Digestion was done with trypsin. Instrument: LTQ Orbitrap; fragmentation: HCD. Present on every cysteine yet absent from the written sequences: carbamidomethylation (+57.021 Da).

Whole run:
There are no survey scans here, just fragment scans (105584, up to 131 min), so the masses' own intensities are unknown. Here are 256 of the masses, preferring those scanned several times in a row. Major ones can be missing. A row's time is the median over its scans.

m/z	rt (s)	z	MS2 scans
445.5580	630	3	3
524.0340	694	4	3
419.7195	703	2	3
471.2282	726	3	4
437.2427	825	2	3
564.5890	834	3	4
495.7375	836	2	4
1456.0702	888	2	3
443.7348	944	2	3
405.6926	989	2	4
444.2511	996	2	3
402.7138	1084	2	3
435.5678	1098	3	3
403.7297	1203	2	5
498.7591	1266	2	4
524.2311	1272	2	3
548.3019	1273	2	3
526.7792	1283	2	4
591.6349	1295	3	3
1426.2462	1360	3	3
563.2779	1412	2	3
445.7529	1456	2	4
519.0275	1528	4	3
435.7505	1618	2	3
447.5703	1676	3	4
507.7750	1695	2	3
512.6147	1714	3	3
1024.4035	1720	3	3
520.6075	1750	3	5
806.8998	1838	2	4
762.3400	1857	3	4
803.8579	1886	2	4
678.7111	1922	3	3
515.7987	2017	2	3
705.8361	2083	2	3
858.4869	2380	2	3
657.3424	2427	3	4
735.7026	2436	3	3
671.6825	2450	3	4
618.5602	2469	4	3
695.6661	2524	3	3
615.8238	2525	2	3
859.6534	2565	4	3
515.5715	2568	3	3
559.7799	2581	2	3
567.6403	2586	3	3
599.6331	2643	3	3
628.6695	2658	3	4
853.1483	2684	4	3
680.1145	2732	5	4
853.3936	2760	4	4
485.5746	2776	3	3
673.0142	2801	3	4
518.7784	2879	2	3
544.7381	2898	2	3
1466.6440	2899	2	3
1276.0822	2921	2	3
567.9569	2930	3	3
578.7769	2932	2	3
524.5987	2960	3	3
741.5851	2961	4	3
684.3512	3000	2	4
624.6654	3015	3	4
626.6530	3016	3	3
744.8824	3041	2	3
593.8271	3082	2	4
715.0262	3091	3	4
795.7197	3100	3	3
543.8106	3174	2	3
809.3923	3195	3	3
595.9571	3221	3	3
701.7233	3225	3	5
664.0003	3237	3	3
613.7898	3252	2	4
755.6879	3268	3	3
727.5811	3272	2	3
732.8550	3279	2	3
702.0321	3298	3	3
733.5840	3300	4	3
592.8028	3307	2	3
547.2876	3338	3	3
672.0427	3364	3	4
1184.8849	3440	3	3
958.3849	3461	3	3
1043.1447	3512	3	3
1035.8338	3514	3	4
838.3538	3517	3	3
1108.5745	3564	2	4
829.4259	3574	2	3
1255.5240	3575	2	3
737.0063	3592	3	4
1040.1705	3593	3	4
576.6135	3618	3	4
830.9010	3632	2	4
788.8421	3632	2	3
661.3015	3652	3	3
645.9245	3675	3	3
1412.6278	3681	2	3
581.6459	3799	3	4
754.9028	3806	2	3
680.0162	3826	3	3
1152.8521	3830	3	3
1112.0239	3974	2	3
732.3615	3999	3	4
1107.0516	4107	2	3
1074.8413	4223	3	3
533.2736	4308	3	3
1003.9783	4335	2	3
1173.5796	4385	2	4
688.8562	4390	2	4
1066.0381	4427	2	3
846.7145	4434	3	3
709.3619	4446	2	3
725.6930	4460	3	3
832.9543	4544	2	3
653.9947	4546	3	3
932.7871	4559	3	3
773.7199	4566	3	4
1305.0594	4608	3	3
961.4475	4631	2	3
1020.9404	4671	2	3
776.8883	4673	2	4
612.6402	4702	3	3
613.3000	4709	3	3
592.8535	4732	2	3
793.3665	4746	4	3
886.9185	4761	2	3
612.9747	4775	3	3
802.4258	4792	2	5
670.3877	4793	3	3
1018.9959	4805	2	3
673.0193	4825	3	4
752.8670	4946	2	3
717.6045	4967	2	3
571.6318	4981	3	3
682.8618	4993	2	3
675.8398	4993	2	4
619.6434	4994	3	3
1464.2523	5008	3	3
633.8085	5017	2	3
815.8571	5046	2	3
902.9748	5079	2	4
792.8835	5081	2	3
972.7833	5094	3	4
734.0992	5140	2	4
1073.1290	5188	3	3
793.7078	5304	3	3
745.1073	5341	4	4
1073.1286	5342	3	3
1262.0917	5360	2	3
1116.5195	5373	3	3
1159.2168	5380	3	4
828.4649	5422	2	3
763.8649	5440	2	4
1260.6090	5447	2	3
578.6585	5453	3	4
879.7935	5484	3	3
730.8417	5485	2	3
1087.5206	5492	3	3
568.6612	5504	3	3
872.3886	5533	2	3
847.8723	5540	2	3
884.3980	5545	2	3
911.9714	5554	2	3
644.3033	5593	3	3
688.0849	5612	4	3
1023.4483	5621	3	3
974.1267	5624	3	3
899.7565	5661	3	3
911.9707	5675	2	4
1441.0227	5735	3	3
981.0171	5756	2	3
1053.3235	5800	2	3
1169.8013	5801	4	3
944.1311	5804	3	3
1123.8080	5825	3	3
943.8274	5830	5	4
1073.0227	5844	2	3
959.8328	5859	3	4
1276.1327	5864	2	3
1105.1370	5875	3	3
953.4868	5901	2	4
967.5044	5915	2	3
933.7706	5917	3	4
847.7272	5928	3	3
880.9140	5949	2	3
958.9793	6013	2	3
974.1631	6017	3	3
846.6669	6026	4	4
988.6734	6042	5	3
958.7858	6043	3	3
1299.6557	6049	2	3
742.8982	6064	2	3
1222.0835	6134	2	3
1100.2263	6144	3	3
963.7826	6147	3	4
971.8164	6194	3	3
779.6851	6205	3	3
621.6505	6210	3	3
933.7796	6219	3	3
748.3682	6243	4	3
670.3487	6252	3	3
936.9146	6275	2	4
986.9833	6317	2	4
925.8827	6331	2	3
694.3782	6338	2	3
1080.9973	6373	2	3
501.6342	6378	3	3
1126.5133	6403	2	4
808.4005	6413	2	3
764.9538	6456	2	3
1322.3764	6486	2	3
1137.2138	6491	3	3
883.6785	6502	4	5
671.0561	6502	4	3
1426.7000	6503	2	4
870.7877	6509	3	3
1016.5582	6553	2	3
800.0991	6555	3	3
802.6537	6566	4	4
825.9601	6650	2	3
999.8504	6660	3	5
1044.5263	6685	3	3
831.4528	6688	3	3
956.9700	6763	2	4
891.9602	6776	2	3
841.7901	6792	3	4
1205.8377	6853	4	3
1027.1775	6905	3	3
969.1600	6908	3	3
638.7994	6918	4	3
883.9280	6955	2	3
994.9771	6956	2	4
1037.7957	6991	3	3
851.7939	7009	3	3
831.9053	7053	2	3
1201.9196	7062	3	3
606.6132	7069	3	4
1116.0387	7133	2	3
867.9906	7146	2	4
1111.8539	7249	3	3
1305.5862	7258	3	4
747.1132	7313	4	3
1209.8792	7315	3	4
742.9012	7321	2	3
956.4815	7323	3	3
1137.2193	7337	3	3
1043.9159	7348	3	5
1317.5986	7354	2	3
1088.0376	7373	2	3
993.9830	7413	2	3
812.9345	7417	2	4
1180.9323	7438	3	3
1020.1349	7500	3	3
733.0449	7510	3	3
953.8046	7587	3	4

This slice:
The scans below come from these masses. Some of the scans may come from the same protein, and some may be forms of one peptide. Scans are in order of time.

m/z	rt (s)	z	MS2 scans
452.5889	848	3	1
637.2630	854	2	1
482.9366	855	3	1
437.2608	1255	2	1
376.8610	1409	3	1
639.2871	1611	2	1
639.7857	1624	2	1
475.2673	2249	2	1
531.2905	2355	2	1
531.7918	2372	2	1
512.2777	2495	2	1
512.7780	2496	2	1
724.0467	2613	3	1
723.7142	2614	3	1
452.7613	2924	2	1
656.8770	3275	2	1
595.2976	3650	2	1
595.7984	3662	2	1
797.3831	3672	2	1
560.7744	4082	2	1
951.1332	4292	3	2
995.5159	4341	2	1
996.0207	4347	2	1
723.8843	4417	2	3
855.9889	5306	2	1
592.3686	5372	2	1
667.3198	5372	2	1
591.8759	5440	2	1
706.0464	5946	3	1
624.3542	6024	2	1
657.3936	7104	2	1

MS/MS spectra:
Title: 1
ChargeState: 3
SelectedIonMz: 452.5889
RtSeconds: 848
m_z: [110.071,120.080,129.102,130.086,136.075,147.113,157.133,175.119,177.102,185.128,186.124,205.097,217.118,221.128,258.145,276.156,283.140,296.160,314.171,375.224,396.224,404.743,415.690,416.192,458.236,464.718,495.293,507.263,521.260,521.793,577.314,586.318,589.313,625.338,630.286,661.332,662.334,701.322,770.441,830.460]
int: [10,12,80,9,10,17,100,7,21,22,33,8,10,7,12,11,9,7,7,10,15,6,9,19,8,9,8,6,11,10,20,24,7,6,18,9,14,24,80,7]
Top candidate: AIESGKPANIVEK
Conf.: 0.99
Peaks accounted for:
147.113 → y1
276.156 → y2
375.224 → y3
770.441 → y7
521.793 → y10^2+
185.128 → b2
314.171 → b3
586.318 → b6
129.102 → y1-18
130.086 → y1-17
258.145 → y2-18
577.314 → y11-18^2+
296.160 → b3-18
157.133 → a2
186.124 → int GK
283.140 → int PAN
396.224 → int PANI
495.293 → int PANIV

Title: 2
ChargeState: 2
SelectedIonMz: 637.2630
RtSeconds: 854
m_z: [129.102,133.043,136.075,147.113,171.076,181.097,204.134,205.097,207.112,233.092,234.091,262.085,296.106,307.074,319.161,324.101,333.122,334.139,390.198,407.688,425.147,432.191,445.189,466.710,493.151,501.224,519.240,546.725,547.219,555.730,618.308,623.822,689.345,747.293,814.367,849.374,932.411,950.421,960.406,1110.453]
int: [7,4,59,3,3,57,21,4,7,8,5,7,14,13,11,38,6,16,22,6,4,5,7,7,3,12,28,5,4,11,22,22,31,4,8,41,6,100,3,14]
Top candidate: YCTCAVEADGK
Conf.: 0.99
Peaks accounted for:
147.113 → y1
204.134 → y2
319.161 → y3
390.198 → y4
519.240 → y5
618.308 → y6
689.345 → y7
849.374 → y8
950.421 → y9
1110.453 → y10
555.730 → y10^2+
324.101 → b2
425.147 → b3
129.102 → y1-18
501.224 → y5-18
932.411 → y9-18
466.710 → y9-18^2+
546.725 → y10-18^2+
547.219 → y10-17^2+
296.106 → a2
234.091 → int CT-28
262.085 → int CT
333.122 → int TCA
432.191 → int TCAV
493.151 → int CTCA
133.043 → immonium C(cam)
136.075 → immonium Y

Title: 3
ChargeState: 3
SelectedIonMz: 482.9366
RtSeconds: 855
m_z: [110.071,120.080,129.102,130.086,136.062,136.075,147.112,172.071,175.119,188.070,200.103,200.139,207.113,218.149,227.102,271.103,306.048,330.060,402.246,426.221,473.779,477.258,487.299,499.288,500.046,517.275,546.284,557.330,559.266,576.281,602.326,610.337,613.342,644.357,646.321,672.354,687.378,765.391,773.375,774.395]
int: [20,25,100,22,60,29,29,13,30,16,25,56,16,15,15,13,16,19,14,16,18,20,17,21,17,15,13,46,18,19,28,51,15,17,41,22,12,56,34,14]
Top candidate: NIKDQYKPEIAK
Conf.: 0.90
Peaks accounted for:
147.112 → y1
218.149 → y2
557.330 → y5
546.284 → y9^2+
610.337 → y10^2+
129.102 → y1-18
130.086 → y1-17
200.139 → a2
477.258 → p-17^3+
517.275 → int QYKP
136.075 → immonium Y

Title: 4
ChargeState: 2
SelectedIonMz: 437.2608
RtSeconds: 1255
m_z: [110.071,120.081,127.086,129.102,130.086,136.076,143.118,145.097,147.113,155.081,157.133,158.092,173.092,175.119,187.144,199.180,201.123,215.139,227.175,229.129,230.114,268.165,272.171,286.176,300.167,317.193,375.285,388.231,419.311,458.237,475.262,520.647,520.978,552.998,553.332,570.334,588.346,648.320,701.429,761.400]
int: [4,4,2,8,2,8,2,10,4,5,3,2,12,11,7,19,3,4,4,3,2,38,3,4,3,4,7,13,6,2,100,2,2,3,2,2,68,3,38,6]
Top candidate: ATLISAAAR
Conf.: 0.99
Peaks accounted for:
175.119 → y1
317.193 → y3
388.231 → y4
475.262 → y5
588.346 → y6
701.429 → y7
173.092 → b2
286.176 → b3
158.092 → y1-17
229.129 → y2-17
300.167 → y3-17
458.237 → y5-17
570.334 → y6-18
155.081 → b2-18
268.165 → b3-18
145.097 → a2
187.144 → int TL-28
199.180 → int LI-28
201.123 → int IS
215.139 → int TL
227.175 → int LI
230.114 → int SAA

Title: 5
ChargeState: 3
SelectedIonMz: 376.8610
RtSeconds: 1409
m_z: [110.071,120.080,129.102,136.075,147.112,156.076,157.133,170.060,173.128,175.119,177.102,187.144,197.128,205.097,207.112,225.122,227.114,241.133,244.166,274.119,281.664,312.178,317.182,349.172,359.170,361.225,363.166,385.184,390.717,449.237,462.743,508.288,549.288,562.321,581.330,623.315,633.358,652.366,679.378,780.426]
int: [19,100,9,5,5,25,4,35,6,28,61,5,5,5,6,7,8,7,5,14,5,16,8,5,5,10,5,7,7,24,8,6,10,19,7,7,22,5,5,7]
Top candidate: GFGSFALHHR
Conf.: 0.99
Peaks accounted for:
175.119 → y1
312.178 → y2
449.237 → y3
225.122 → y3^2+
562.321 → y4
281.664 → y4^2+
633.358 → y5
317.182 → y5^2+
780.426 → y6
390.717 → y6^2+
462.743 → y8^2+
205.097 → b2
177.102 → a2
363.166 → int GSFA
110.071 → immonium H
120.080 → immonium F

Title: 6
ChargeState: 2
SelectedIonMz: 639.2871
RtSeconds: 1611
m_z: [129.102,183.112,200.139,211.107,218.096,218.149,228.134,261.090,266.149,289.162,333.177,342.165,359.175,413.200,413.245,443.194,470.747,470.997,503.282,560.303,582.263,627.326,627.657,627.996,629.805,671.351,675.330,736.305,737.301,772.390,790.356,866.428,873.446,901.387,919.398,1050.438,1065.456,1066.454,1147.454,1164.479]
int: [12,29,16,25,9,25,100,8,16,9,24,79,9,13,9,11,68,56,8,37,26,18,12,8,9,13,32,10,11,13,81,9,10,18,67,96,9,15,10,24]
Top candidate: LNMEDDGGIDAK
Conf.: 0.99
Peaks accounted for:
218.149 → y2
333.177 → y3
503.282 → y5
560.303 → y6
675.330 → y7
790.356 → y8
919.398 → y9
1050.438 → y10
1164.479 → y11
228.134 → b2
359.175 → b3
129.102 → y1-18
901.387 → y9-18
1147.454 → y11-17
211.107 → b2-17
200.139 → a2
261.090 → int ME

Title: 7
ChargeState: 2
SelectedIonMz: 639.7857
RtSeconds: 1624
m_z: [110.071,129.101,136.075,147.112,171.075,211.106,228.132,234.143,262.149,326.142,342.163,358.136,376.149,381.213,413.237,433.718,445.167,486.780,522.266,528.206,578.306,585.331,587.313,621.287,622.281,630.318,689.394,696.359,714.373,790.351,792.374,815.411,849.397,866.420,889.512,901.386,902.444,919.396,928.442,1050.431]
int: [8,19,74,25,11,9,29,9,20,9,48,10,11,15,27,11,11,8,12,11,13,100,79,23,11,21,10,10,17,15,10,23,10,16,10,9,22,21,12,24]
Top candidate: LNMEDDGGIDAK with an M+1 precursor
Conf.: 0.85
Peaks accounted for:
147.112 → y1
790.351 → y8
919.396 → y9
1050.431 → y10
228.132 → b2
129.101 → y1-18
901.386 → y9-18
211.106 → b2-17

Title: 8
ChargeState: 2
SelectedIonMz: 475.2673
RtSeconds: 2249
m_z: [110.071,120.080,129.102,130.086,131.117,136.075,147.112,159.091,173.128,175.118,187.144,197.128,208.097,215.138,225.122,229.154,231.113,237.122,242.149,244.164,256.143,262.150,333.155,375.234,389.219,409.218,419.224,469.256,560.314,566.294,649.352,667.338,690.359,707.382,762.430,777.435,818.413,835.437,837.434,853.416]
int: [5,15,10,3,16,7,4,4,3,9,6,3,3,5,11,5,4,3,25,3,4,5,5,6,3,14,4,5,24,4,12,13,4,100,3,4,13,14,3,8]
Top candidate: IQFGQLSR with an M+1 precursor
Conf.: 0.99
Peaks accounted for:
175.118 → y1
262.150 → y2
375.234 → y3
560.314 → y5
707.382 → y6
835.437 → y7
242.149 → b2
389.219 → b3
690.359 → y6-17
818.413 → y7-17
409.218 → y7-18^2+
225.122 → b2-17
333.155 → int QFG
120.080 → immonium F

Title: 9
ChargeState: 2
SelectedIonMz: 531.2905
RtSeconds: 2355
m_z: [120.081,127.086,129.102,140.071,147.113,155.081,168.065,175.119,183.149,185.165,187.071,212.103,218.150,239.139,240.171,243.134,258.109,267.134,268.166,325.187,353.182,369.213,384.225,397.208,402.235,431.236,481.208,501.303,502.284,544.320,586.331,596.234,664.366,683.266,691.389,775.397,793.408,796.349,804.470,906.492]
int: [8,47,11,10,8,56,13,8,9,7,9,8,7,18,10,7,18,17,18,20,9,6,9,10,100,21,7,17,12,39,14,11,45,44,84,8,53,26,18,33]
Top candidate: EGAIFLNAAR
Conf.: 0.98
Peaks accounted for:
175.119 → y1
431.236 → y4
544.320 → y5
691.389 → y6
804.470 → y7
187.071 → b2
258.109 → b3
353.182 → b4-18
120.081 → immonium F
Probably co-isolated: GPLEYVPSAK [z=2] - y1 147.113, b2 155.081, y2 218.150, b3 268.166, b4 397.208, y4 402.235, y5 501.303, y6 664.366, y7 793.408, y8 906.492

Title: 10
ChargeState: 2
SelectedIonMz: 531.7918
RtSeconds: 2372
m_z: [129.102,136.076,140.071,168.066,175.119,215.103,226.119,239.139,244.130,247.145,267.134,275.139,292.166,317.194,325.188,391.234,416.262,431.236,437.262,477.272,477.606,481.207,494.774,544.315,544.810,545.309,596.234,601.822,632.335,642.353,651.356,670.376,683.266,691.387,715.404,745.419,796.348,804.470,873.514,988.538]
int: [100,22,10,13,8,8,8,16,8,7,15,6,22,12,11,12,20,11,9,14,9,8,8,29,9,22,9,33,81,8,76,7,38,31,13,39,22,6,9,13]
Top candidate: EGAIFLNAAR with an M+1 precursor
Conf.: 0.90
Peaks accounted for:
175.119 → y1
317.194 → y3
431.236 → y4
544.315 → y5
691.387 → y6
804.470 → y7

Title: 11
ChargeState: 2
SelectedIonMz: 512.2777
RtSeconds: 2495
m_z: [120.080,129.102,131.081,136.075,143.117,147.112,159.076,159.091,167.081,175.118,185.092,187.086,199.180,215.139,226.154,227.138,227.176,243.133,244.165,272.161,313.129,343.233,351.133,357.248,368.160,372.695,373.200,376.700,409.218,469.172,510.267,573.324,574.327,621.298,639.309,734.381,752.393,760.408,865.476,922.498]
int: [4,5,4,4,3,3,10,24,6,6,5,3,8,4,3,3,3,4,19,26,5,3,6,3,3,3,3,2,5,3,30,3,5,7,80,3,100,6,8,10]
Top candidate: TGIIETSFR
Conf.: 0.99
Peaks accounted for:
175.118 → y1
409.218 → y3
510.267 → y4
639.309 → y5
752.393 → y6
376.700 → y6^2+
865.476 → y7
922.498 → y8
159.076 → b2
272.161 → b3
621.298 → y5-18
734.381 → y6-18
131.081 → a2
244.165 → a3
199.180 → int II-28
215.139 → int IE-28
227.176 → int II
243.133 → int IE
120.080 → immonium F

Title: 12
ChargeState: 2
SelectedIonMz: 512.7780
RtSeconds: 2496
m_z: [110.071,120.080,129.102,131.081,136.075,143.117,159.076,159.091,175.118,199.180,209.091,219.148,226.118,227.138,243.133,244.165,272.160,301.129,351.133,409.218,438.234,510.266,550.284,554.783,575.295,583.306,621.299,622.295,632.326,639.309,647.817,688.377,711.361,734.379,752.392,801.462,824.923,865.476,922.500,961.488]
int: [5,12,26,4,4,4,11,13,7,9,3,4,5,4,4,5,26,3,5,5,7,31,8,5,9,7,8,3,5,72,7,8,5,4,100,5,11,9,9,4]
Top candidate: TGIIETSFR with an M+1 precursor
Conf.: 0.99
Peaks accounted for:
175.118 → y1
409.218 → y3
510.266 → y4
639.309 → y5
752.392 → y6
865.476 → y7
922.500 → y8
159.076 → b2
272.160 → b3
621.299 → y5-18
734.379 → y6-18
131.081 → a2
244.165 → a3
243.133 → int IE
120.080 → immonium F

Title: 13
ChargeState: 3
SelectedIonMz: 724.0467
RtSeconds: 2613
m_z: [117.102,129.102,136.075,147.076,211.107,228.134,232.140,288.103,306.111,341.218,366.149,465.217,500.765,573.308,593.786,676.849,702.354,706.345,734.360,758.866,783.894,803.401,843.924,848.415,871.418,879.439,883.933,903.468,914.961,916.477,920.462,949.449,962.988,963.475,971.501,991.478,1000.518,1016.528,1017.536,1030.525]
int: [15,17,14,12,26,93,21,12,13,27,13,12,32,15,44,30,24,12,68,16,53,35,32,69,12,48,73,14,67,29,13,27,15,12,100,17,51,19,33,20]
Top candidate: VQLAAGLDENKNLTEAAQQR with an M+1 precursor
Conf.: 0.99
Peaks accounted for:
573.308 → y5
702.354 → y6
803.401 → y7
916.477 → y8
1030.525 → y9
758.866 → y13^2+
843.924 → y15^2+
879.439 → y16^2+
914.961 → y17^2+
971.501 → y18^2+
228.134 → b2
341.218 → b3
962.988 → y18-17^2+
211.107 → b2-17

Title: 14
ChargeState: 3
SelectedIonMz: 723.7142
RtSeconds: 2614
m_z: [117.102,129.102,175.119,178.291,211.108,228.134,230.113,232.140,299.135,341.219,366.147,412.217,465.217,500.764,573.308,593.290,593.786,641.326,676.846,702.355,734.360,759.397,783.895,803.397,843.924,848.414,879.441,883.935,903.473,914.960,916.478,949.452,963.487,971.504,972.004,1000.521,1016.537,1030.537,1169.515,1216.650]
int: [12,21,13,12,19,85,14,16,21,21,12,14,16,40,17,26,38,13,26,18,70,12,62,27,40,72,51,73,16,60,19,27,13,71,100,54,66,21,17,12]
Top candidate: VQLAAGLDENKNLTEAAQQR
Conf.: 0.99
Peaks accounted for:
175.119 → y1
573.308 → y5
702.355 → y6
803.397 → y7
916.478 → y8
1030.537 → y9
843.924 → y15^2+
879.441 → y16^2+
914.960 → y17^2+
971.504 → y18^2+
228.134 → b2
341.219 → b3
211.108 → b2-17
972.004 → y18^2+ 13C

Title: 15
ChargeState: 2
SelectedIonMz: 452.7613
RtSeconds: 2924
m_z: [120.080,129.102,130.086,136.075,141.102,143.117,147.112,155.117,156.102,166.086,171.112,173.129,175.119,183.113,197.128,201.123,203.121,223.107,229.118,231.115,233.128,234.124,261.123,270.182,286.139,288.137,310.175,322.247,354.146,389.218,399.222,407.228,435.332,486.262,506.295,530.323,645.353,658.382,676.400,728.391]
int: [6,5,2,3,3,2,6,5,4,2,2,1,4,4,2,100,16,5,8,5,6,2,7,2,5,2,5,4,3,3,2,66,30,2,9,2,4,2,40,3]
Top candidate: DIGLVPYK
Conf.: 0.99
Peaks accounted for:
147.112 → y1
310.175 → y2
407.228 → y3
506.295 → y4
676.400 → y6
229.118 → b2
286.139 → b3
399.222 → b4
129.102 → y1-18
130.086 → y1-17
389.218 → y3-18
201.123 → a2
143.117 → int IG-28
171.112 → int IG
197.128 → int VP
233.128 → int PY-28
261.123 → int PY
270.182 → int GLV
136.075 → immonium Y

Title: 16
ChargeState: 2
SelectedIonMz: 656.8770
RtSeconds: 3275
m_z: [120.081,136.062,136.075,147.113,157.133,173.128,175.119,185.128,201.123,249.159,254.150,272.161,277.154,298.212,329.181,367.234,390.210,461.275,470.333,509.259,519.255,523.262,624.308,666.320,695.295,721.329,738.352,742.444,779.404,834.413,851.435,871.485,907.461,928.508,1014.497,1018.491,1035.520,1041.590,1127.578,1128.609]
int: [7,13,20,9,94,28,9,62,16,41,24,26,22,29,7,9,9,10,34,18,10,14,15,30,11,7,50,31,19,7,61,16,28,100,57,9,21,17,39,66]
Top candidate: AISLGEGNTPLIK
Conf.: 0.99
Peaks accounted for:
147.113 → y1
470.333 → y4
742.444 → y7
871.485 → y8
928.508 → y9
1041.590 → y10
185.128 → b2
272.161 → b3
254.150 → b3-18
367.234 → b4-18
157.133 → a2
173.128 → int IS-28
201.123 → int IS
Probably co-isolated: AILYLNTGYQR [z=2] - y1 175.119, b3 298.212, b4 461.275, y4 523.262, y5 624.308, y6 738.352, y7 851.435, y8 1014.497, y9 1127.578

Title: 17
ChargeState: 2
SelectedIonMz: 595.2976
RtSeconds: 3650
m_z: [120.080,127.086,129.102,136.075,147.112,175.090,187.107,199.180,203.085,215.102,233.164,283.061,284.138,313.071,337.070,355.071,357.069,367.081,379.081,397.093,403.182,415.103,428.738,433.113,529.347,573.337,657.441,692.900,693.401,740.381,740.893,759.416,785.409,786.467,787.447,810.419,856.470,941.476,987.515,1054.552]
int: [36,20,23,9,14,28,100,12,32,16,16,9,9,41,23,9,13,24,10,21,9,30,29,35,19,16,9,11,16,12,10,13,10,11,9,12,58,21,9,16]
Top candidate: AMMPWIQANK
Conf.: 0.99
Peaks accounted for:
147.112 → y1
573.337 → y5
759.416 → y6
856.470 → y7
428.738 → y7^2+
987.515 → y8
203.085 → b2
129.102 → y1-18
175.090 → a2

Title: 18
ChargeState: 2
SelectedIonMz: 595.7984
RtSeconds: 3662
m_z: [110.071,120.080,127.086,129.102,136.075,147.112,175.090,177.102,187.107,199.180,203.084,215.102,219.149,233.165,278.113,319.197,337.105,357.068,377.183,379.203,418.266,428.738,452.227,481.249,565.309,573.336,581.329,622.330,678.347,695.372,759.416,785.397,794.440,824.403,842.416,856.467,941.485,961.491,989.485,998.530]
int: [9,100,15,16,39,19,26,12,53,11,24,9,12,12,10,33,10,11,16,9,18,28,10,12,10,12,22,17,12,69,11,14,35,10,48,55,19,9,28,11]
Top candidate: AMMPWIQANK with an M+1 precursor
Conf.: 0.99
Peaks accounted for:
147.112 → y1
573.336 → y5
759.416 → y6
856.467 → y7
428.738 → y7^2+
203.084 → b2
129.102 → y1-18
175.090 → a2

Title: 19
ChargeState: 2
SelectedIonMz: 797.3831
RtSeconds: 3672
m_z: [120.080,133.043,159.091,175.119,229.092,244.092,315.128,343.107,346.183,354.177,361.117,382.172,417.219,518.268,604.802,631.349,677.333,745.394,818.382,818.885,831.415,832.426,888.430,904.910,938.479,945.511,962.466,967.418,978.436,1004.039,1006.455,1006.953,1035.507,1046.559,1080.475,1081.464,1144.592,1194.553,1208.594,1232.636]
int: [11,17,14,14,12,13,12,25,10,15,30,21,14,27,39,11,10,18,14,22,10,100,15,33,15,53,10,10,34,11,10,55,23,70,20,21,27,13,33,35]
Top candidate: AGDAAPM(+15.99)AYVELVDR
Conf.: 0.90
Peaks accounted for:
175.119 → y1
1208.594 → y10
604.802 → y10^2+
244.092 → b3
315.128 → b4
1144.592 → y10-64
Probably co-isolated: EACWTISNITAGNR [z=2] - y3 346.183, b3 361.117, y4 417.219, y5 518.268, y6 631.349, y7 745.394, y8 832.426, y9 945.511, y10 1046.559, y11 1232.636

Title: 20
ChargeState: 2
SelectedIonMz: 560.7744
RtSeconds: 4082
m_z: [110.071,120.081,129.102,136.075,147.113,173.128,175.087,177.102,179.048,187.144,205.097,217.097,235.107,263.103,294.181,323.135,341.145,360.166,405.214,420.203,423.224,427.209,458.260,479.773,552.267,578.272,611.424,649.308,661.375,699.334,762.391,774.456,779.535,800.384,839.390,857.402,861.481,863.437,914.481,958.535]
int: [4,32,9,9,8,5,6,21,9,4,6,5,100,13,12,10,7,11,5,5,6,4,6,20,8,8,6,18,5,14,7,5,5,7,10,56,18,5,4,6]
Top candidate: EGATLAFAHGF
Conf.: 0.95
Peaks accounted for:
360.166 → y3
578.272 → y5
649.308 → y6
762.391 → y7
863.437 → y8
205.097 → y2-18
341.145 → b4-18
552.267 → p-17^2+
427.209 → int AFAH
110.071 → immonium H
120.081 → immonium F

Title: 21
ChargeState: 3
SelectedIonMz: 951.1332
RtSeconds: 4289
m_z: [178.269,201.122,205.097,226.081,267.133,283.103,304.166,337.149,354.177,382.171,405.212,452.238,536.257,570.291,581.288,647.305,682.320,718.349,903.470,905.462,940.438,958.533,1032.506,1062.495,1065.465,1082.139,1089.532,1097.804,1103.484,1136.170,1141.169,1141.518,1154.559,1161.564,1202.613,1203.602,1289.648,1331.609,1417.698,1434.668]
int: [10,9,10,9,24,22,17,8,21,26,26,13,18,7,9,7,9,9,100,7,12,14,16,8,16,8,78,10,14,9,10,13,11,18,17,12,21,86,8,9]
Top candidate: GHQVNPGESVGVMAAQSIGEPGTQLTMR
Conf.: 0.90
Peaks accounted for:
903.470 → y8
452.238 → y8^2+
1032.506 → y9
1089.532 → y10
1202.613 → y11
1289.648 → y12
1417.698 → y13
536.257 → b5
1062.495 → b11
1161.564 → b12
581.288 → b12^2+
682.320 → b14^2+
1434.668 → b15
201.122 → int SI

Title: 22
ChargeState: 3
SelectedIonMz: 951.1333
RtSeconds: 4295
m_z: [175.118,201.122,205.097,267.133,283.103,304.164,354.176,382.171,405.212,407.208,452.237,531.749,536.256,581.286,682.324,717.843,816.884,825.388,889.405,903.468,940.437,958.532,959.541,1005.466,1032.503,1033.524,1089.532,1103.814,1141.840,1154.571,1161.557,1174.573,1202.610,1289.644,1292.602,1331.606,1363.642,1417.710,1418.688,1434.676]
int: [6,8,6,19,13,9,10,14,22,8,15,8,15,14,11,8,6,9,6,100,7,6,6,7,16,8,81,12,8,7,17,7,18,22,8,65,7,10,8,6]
Same precursor as scan 21 and at about the same time. Recurring here: that scan's b15, y8, y8^2+, y9, y10, y11, y12 and y13.
Top candidate: GHQVNPGESVGVMAAQSIGEPGTQLTMR
Conf.: 0.99
Peaks accounted for:
175.118 → y1
407.208 → y3
903.468 → y8
452.237 → y8^2+
1032.503 → y9
1089.532 → y10
1202.610 → y11
1289.644 → y12
1417.710 → y13
536.256 → b5
1005.466 → b10
531.749 → b11^2+
1161.557 → b12
581.286 → b12^2+
1292.602 → b13
1363.642 → b14
682.324 → b14^2+
1434.676 → b15
717.843 → b15^2+
825.388 → b17^2+
816.884 → b17-17^2+
201.122 → int SI

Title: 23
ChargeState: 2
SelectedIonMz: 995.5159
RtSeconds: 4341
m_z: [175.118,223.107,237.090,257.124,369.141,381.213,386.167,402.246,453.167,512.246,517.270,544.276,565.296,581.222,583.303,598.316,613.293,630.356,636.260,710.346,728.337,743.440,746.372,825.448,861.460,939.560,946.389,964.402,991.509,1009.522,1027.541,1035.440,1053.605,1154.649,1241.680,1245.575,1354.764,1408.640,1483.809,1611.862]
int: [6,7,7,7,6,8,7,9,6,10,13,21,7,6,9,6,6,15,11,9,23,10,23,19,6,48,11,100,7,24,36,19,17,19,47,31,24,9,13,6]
Top candidate: SYKQDLSDNPVLLDQVR
Conf.: 0.99
Peaks accounted for:
175.118 → y1
402.246 → y3
517.270 → y4
630.356 → y5
743.440 → y6
939.560 → y8
1053.605 → y9
861.460 → y15-18^2+
223.107 → a2

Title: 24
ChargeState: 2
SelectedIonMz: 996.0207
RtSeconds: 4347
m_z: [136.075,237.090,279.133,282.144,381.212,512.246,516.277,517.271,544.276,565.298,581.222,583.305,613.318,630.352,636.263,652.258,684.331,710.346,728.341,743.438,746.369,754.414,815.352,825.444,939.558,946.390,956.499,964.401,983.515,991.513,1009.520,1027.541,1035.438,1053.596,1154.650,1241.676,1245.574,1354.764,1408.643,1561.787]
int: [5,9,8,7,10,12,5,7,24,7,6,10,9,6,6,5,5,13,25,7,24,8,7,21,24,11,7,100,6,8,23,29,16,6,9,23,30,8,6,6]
Top candidate: SYKQDLSDNPVLLDQVR with an M+1 precursor
Conf.: 0.90
Peaks accounted for:
517.271 → y4
630.352 → y5
743.438 → y6
939.558 → y8
1053.596 → y9
136.075 → immonium Y

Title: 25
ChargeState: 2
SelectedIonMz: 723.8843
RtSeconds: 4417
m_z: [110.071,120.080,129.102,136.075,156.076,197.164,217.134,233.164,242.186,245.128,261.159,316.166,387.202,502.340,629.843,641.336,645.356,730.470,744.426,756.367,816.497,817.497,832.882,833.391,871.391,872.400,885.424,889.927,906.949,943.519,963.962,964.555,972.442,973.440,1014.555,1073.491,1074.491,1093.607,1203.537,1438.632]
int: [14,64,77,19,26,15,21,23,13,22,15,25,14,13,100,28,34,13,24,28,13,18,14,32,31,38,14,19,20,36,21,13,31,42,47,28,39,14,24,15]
Top candidate: STPFAAQVAAEVAGK
Conf.: 0.90
Peaks accounted for:
645.356 → y7
744.426 → y8
943.519 → y10
1014.555 → y11
629.843 → y13^2+
129.102 → y1-18
316.166 → int PFA
387.202 → int PFAA
120.080 → immonium F

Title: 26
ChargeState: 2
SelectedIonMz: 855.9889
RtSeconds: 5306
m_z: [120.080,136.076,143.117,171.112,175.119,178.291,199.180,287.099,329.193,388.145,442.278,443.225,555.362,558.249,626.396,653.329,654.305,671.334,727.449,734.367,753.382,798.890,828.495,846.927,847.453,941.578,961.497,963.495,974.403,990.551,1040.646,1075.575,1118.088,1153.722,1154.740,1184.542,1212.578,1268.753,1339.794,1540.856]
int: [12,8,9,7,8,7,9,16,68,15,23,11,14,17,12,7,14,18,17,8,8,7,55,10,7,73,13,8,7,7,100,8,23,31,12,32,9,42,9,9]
Top candidate: AVSNADIVITTALLPGR
Conf.: 0.99
Peaks accounted for:
175.119 → y1
329.193 → y3
442.278 → y4
555.362 → y5
626.396 → y6
727.449 → y7
828.495 → y8
941.578 → y9
1040.646 → y10
1153.722 → y11
1268.753 → y12
1339.794 → y13
1540.856 → y15
171.112 → b2
443.225 → b5
558.249 → b6
671.334 → b7
653.329 → b7-18
654.305 → b7-17
753.382 → b8-17
143.117 → a2
388.145 → int SNAD

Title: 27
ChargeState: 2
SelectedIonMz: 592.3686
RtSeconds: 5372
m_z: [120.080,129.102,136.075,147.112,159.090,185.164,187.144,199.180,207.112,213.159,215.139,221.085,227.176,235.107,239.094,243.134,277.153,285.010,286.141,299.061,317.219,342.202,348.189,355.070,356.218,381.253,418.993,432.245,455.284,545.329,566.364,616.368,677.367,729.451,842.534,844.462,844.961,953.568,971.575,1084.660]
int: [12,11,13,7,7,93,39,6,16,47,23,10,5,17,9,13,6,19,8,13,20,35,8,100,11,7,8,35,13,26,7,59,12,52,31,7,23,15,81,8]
Top candidate: VIELLALN(+0.98)GLK
Conf.: 0.99
Peaks accounted for:
147.112 → y1
317.219 → y3
432.245 → y4
545.329 → y5
616.368 → y6
729.451 → y7
842.534 → y8
971.575 → y9
1084.660 → y10
213.159 → b2
342.202 → b3
455.284 → b4
129.102 → y1-18
953.568 → y9-18
185.164 → a2
199.180 → int LL-28
215.139 → int IE-28
227.176 → int LL
243.134 → int IE
286.141 → int LN(+0.98)G
356.218 → int IEL

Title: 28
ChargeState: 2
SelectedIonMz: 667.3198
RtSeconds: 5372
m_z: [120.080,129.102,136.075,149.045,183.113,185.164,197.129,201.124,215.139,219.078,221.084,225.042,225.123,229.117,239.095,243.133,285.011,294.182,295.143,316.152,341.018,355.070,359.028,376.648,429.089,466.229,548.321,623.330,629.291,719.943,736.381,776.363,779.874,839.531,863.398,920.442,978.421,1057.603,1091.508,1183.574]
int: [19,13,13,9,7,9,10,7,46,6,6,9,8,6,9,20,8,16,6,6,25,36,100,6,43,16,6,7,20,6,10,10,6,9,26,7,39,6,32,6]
Top candidate: ELLDSFYGDFK
Conf.: 0.99
Peaks accounted for:
294.182 → y2
466.229 → y4
629.291 → y5
776.363 → y6
863.398 → y7
978.421 → y8
1091.508 → y9
243.133 → b2
129.102 → y1-18
225.123 → b2-18
215.139 → a2
201.124 → int LD-28
229.117 → int LD
316.152 → int LDS
120.080 → immonium F
136.075 → immonium Y

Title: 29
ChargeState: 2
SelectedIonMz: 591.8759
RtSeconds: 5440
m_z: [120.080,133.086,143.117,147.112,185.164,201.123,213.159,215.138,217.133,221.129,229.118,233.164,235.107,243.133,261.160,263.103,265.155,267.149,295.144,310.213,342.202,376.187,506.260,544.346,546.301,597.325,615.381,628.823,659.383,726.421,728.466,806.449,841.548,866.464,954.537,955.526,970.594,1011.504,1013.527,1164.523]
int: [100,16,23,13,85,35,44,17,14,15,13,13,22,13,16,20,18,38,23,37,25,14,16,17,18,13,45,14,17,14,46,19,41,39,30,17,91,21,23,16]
Relative to scan 27, this peptide measures about 0.99 Da lighter. Shared peaks include that scan's b2, b3 and y1. Moved by the same mass: that scan's y5 to 544.346, y6 to 615.381, y7 to 728.466, y8 to 841.548, y9 to 970.594.
Top candidate: VIELLALNGLK
Conf.: 0.99
Peaks accounted for:
147.112 → y1
544.346 → y5
615.381 → y6
728.466 → y7
841.548 → y8
970.594 → y9
213.159 → b2
342.202 → b3
185.164 → a2

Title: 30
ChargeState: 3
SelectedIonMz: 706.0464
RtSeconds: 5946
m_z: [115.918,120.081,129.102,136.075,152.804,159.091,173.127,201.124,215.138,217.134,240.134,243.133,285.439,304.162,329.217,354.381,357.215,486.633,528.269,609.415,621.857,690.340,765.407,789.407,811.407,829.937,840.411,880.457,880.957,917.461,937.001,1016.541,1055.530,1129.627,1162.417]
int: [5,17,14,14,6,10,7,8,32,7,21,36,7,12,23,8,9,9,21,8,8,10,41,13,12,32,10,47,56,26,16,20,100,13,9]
Top candidate: ELITEGTELLVQVEKEER with an M+1 precursor
Conf.: 0.99
Peaks accounted for:
304.162 → y2
690.340 → y5
789.407 → y6
917.461 → y7
1016.541 → y8
1129.627 → y9
621.857 → y10^2+
765.407 → y13^2+
829.937 → y14^2+
880.457 → y15^2+
937.001 → y16^2+
243.133 → b2
215.138 → a2
357.215 → int VEK
880.957 → y15^2+ 13C

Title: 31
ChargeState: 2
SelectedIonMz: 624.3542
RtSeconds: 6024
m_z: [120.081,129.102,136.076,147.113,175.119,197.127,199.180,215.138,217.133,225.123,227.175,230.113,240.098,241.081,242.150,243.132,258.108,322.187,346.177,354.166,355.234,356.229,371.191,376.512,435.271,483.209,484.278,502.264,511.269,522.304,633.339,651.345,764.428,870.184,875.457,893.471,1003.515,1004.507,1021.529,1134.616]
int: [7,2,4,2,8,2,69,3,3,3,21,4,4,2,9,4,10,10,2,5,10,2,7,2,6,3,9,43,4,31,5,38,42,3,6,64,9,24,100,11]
Top candidate: IIQELESLFR
Conf.: 0.99
Peaks accounted for:
175.119 → y1
322.187 → y2
435.271 → y3
522.304 → y4
651.345 → y5
764.428 → y6
893.471 → y7
1021.529 → y8
511.269 → y8^2+
1134.616 → y9
227.175 → b2
355.234 → b3
484.278 → b4
633.339 → y5-18
875.457 → y7-18
1003.515 → y8-18
1004.507 → y8-17
502.264 → y8-18^2+
199.180 → a2
215.138 → int EL-28
225.123 → int EL-18
230.113 → int QE-28
240.098 → int QE-18
242.150 → int IQ
243.132 → int EL
258.108 → int QE
371.191 → int IQE
120.081 → immonium F

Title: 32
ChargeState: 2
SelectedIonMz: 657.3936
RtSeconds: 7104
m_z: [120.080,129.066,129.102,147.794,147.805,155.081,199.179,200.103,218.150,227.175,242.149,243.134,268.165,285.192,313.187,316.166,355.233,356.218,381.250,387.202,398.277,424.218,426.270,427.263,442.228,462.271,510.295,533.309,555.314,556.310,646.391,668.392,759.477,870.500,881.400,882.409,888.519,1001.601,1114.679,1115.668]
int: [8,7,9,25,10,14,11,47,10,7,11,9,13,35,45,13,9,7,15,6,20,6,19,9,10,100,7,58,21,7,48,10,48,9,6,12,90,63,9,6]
Top candidate: AGALLEILAPFAK
Conf.: 0.99
Peaks accounted for:
218.150 → y2
462.271 → y4
533.309 → y5
646.391 → y6
759.477 → y7
888.519 → y8
1001.601 → y9
1114.679 → y10
129.066 → b2
200.103 → b3
313.187 → b4
426.270 → b5
555.314 → b6
668.392 → b7
129.102 → y1-18
870.500 → y8-18
285.192 → a4
398.277 → a5
199.179 → int LL-28
227.175 → int LL
242.149 → int GAL
243.134 → int LE
316.166 → int APF
355.233 → int GALL
356.218 → int LLE
387.202 → int APFA
120.080 → immonium F

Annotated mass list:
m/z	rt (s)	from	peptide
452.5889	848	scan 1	AIESGKPANIVEK
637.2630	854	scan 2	YCTCAVEADGK
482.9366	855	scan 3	NIKDQYKPEIAK
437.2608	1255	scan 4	ATLISAAAR
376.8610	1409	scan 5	GFGSFALHHR
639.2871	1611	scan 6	LNMEDDGGIDAK
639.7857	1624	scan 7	LNMEDDGGIDAK with an M+1 precursor
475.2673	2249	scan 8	IQFGQLSR with an M+1 precursor
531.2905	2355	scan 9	EGAIFLNAAR
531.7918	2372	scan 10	EGAIFLNAAR with an M+1 precursor
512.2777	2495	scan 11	TGIIETSFR
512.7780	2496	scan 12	TGIIETSFR with an M+1 precursor
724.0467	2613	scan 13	VQLAAGLDENKNLTEAAQQR with an M+1 precursor
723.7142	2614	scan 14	VQLAAGLDENKNLTEAAQQR
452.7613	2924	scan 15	DIGLVPYK
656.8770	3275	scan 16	AISLGEGNTPLIK
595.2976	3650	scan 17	AMMPWIQANK
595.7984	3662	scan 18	AMMPWIQANK with an M+1 precursor
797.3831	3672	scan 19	AGDAAPM(+15.99)AYVELVDR
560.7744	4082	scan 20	EGATLAFAHGF
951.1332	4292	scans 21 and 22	GHQVNPGESVGVMAAQSIGEPGTQLTMR
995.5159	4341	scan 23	SYKQDLSDNPVLLDQVR
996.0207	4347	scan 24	SYKQDLSDNPVLLDQVR with an M+1 precursor
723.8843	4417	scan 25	STPFAAQVAAEVAGK
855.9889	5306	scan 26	AVSNADIVITTALLPGR
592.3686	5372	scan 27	VIELLALN(+0.98)GLK
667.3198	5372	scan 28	ELLDSFYGDFK
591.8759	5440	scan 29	VIELLALNGLK
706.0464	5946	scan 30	ELITEGTELLVQVEKEER with an M+1 precursor
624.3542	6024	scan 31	IIQELESLFR
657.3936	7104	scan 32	AGALLEILAPFAK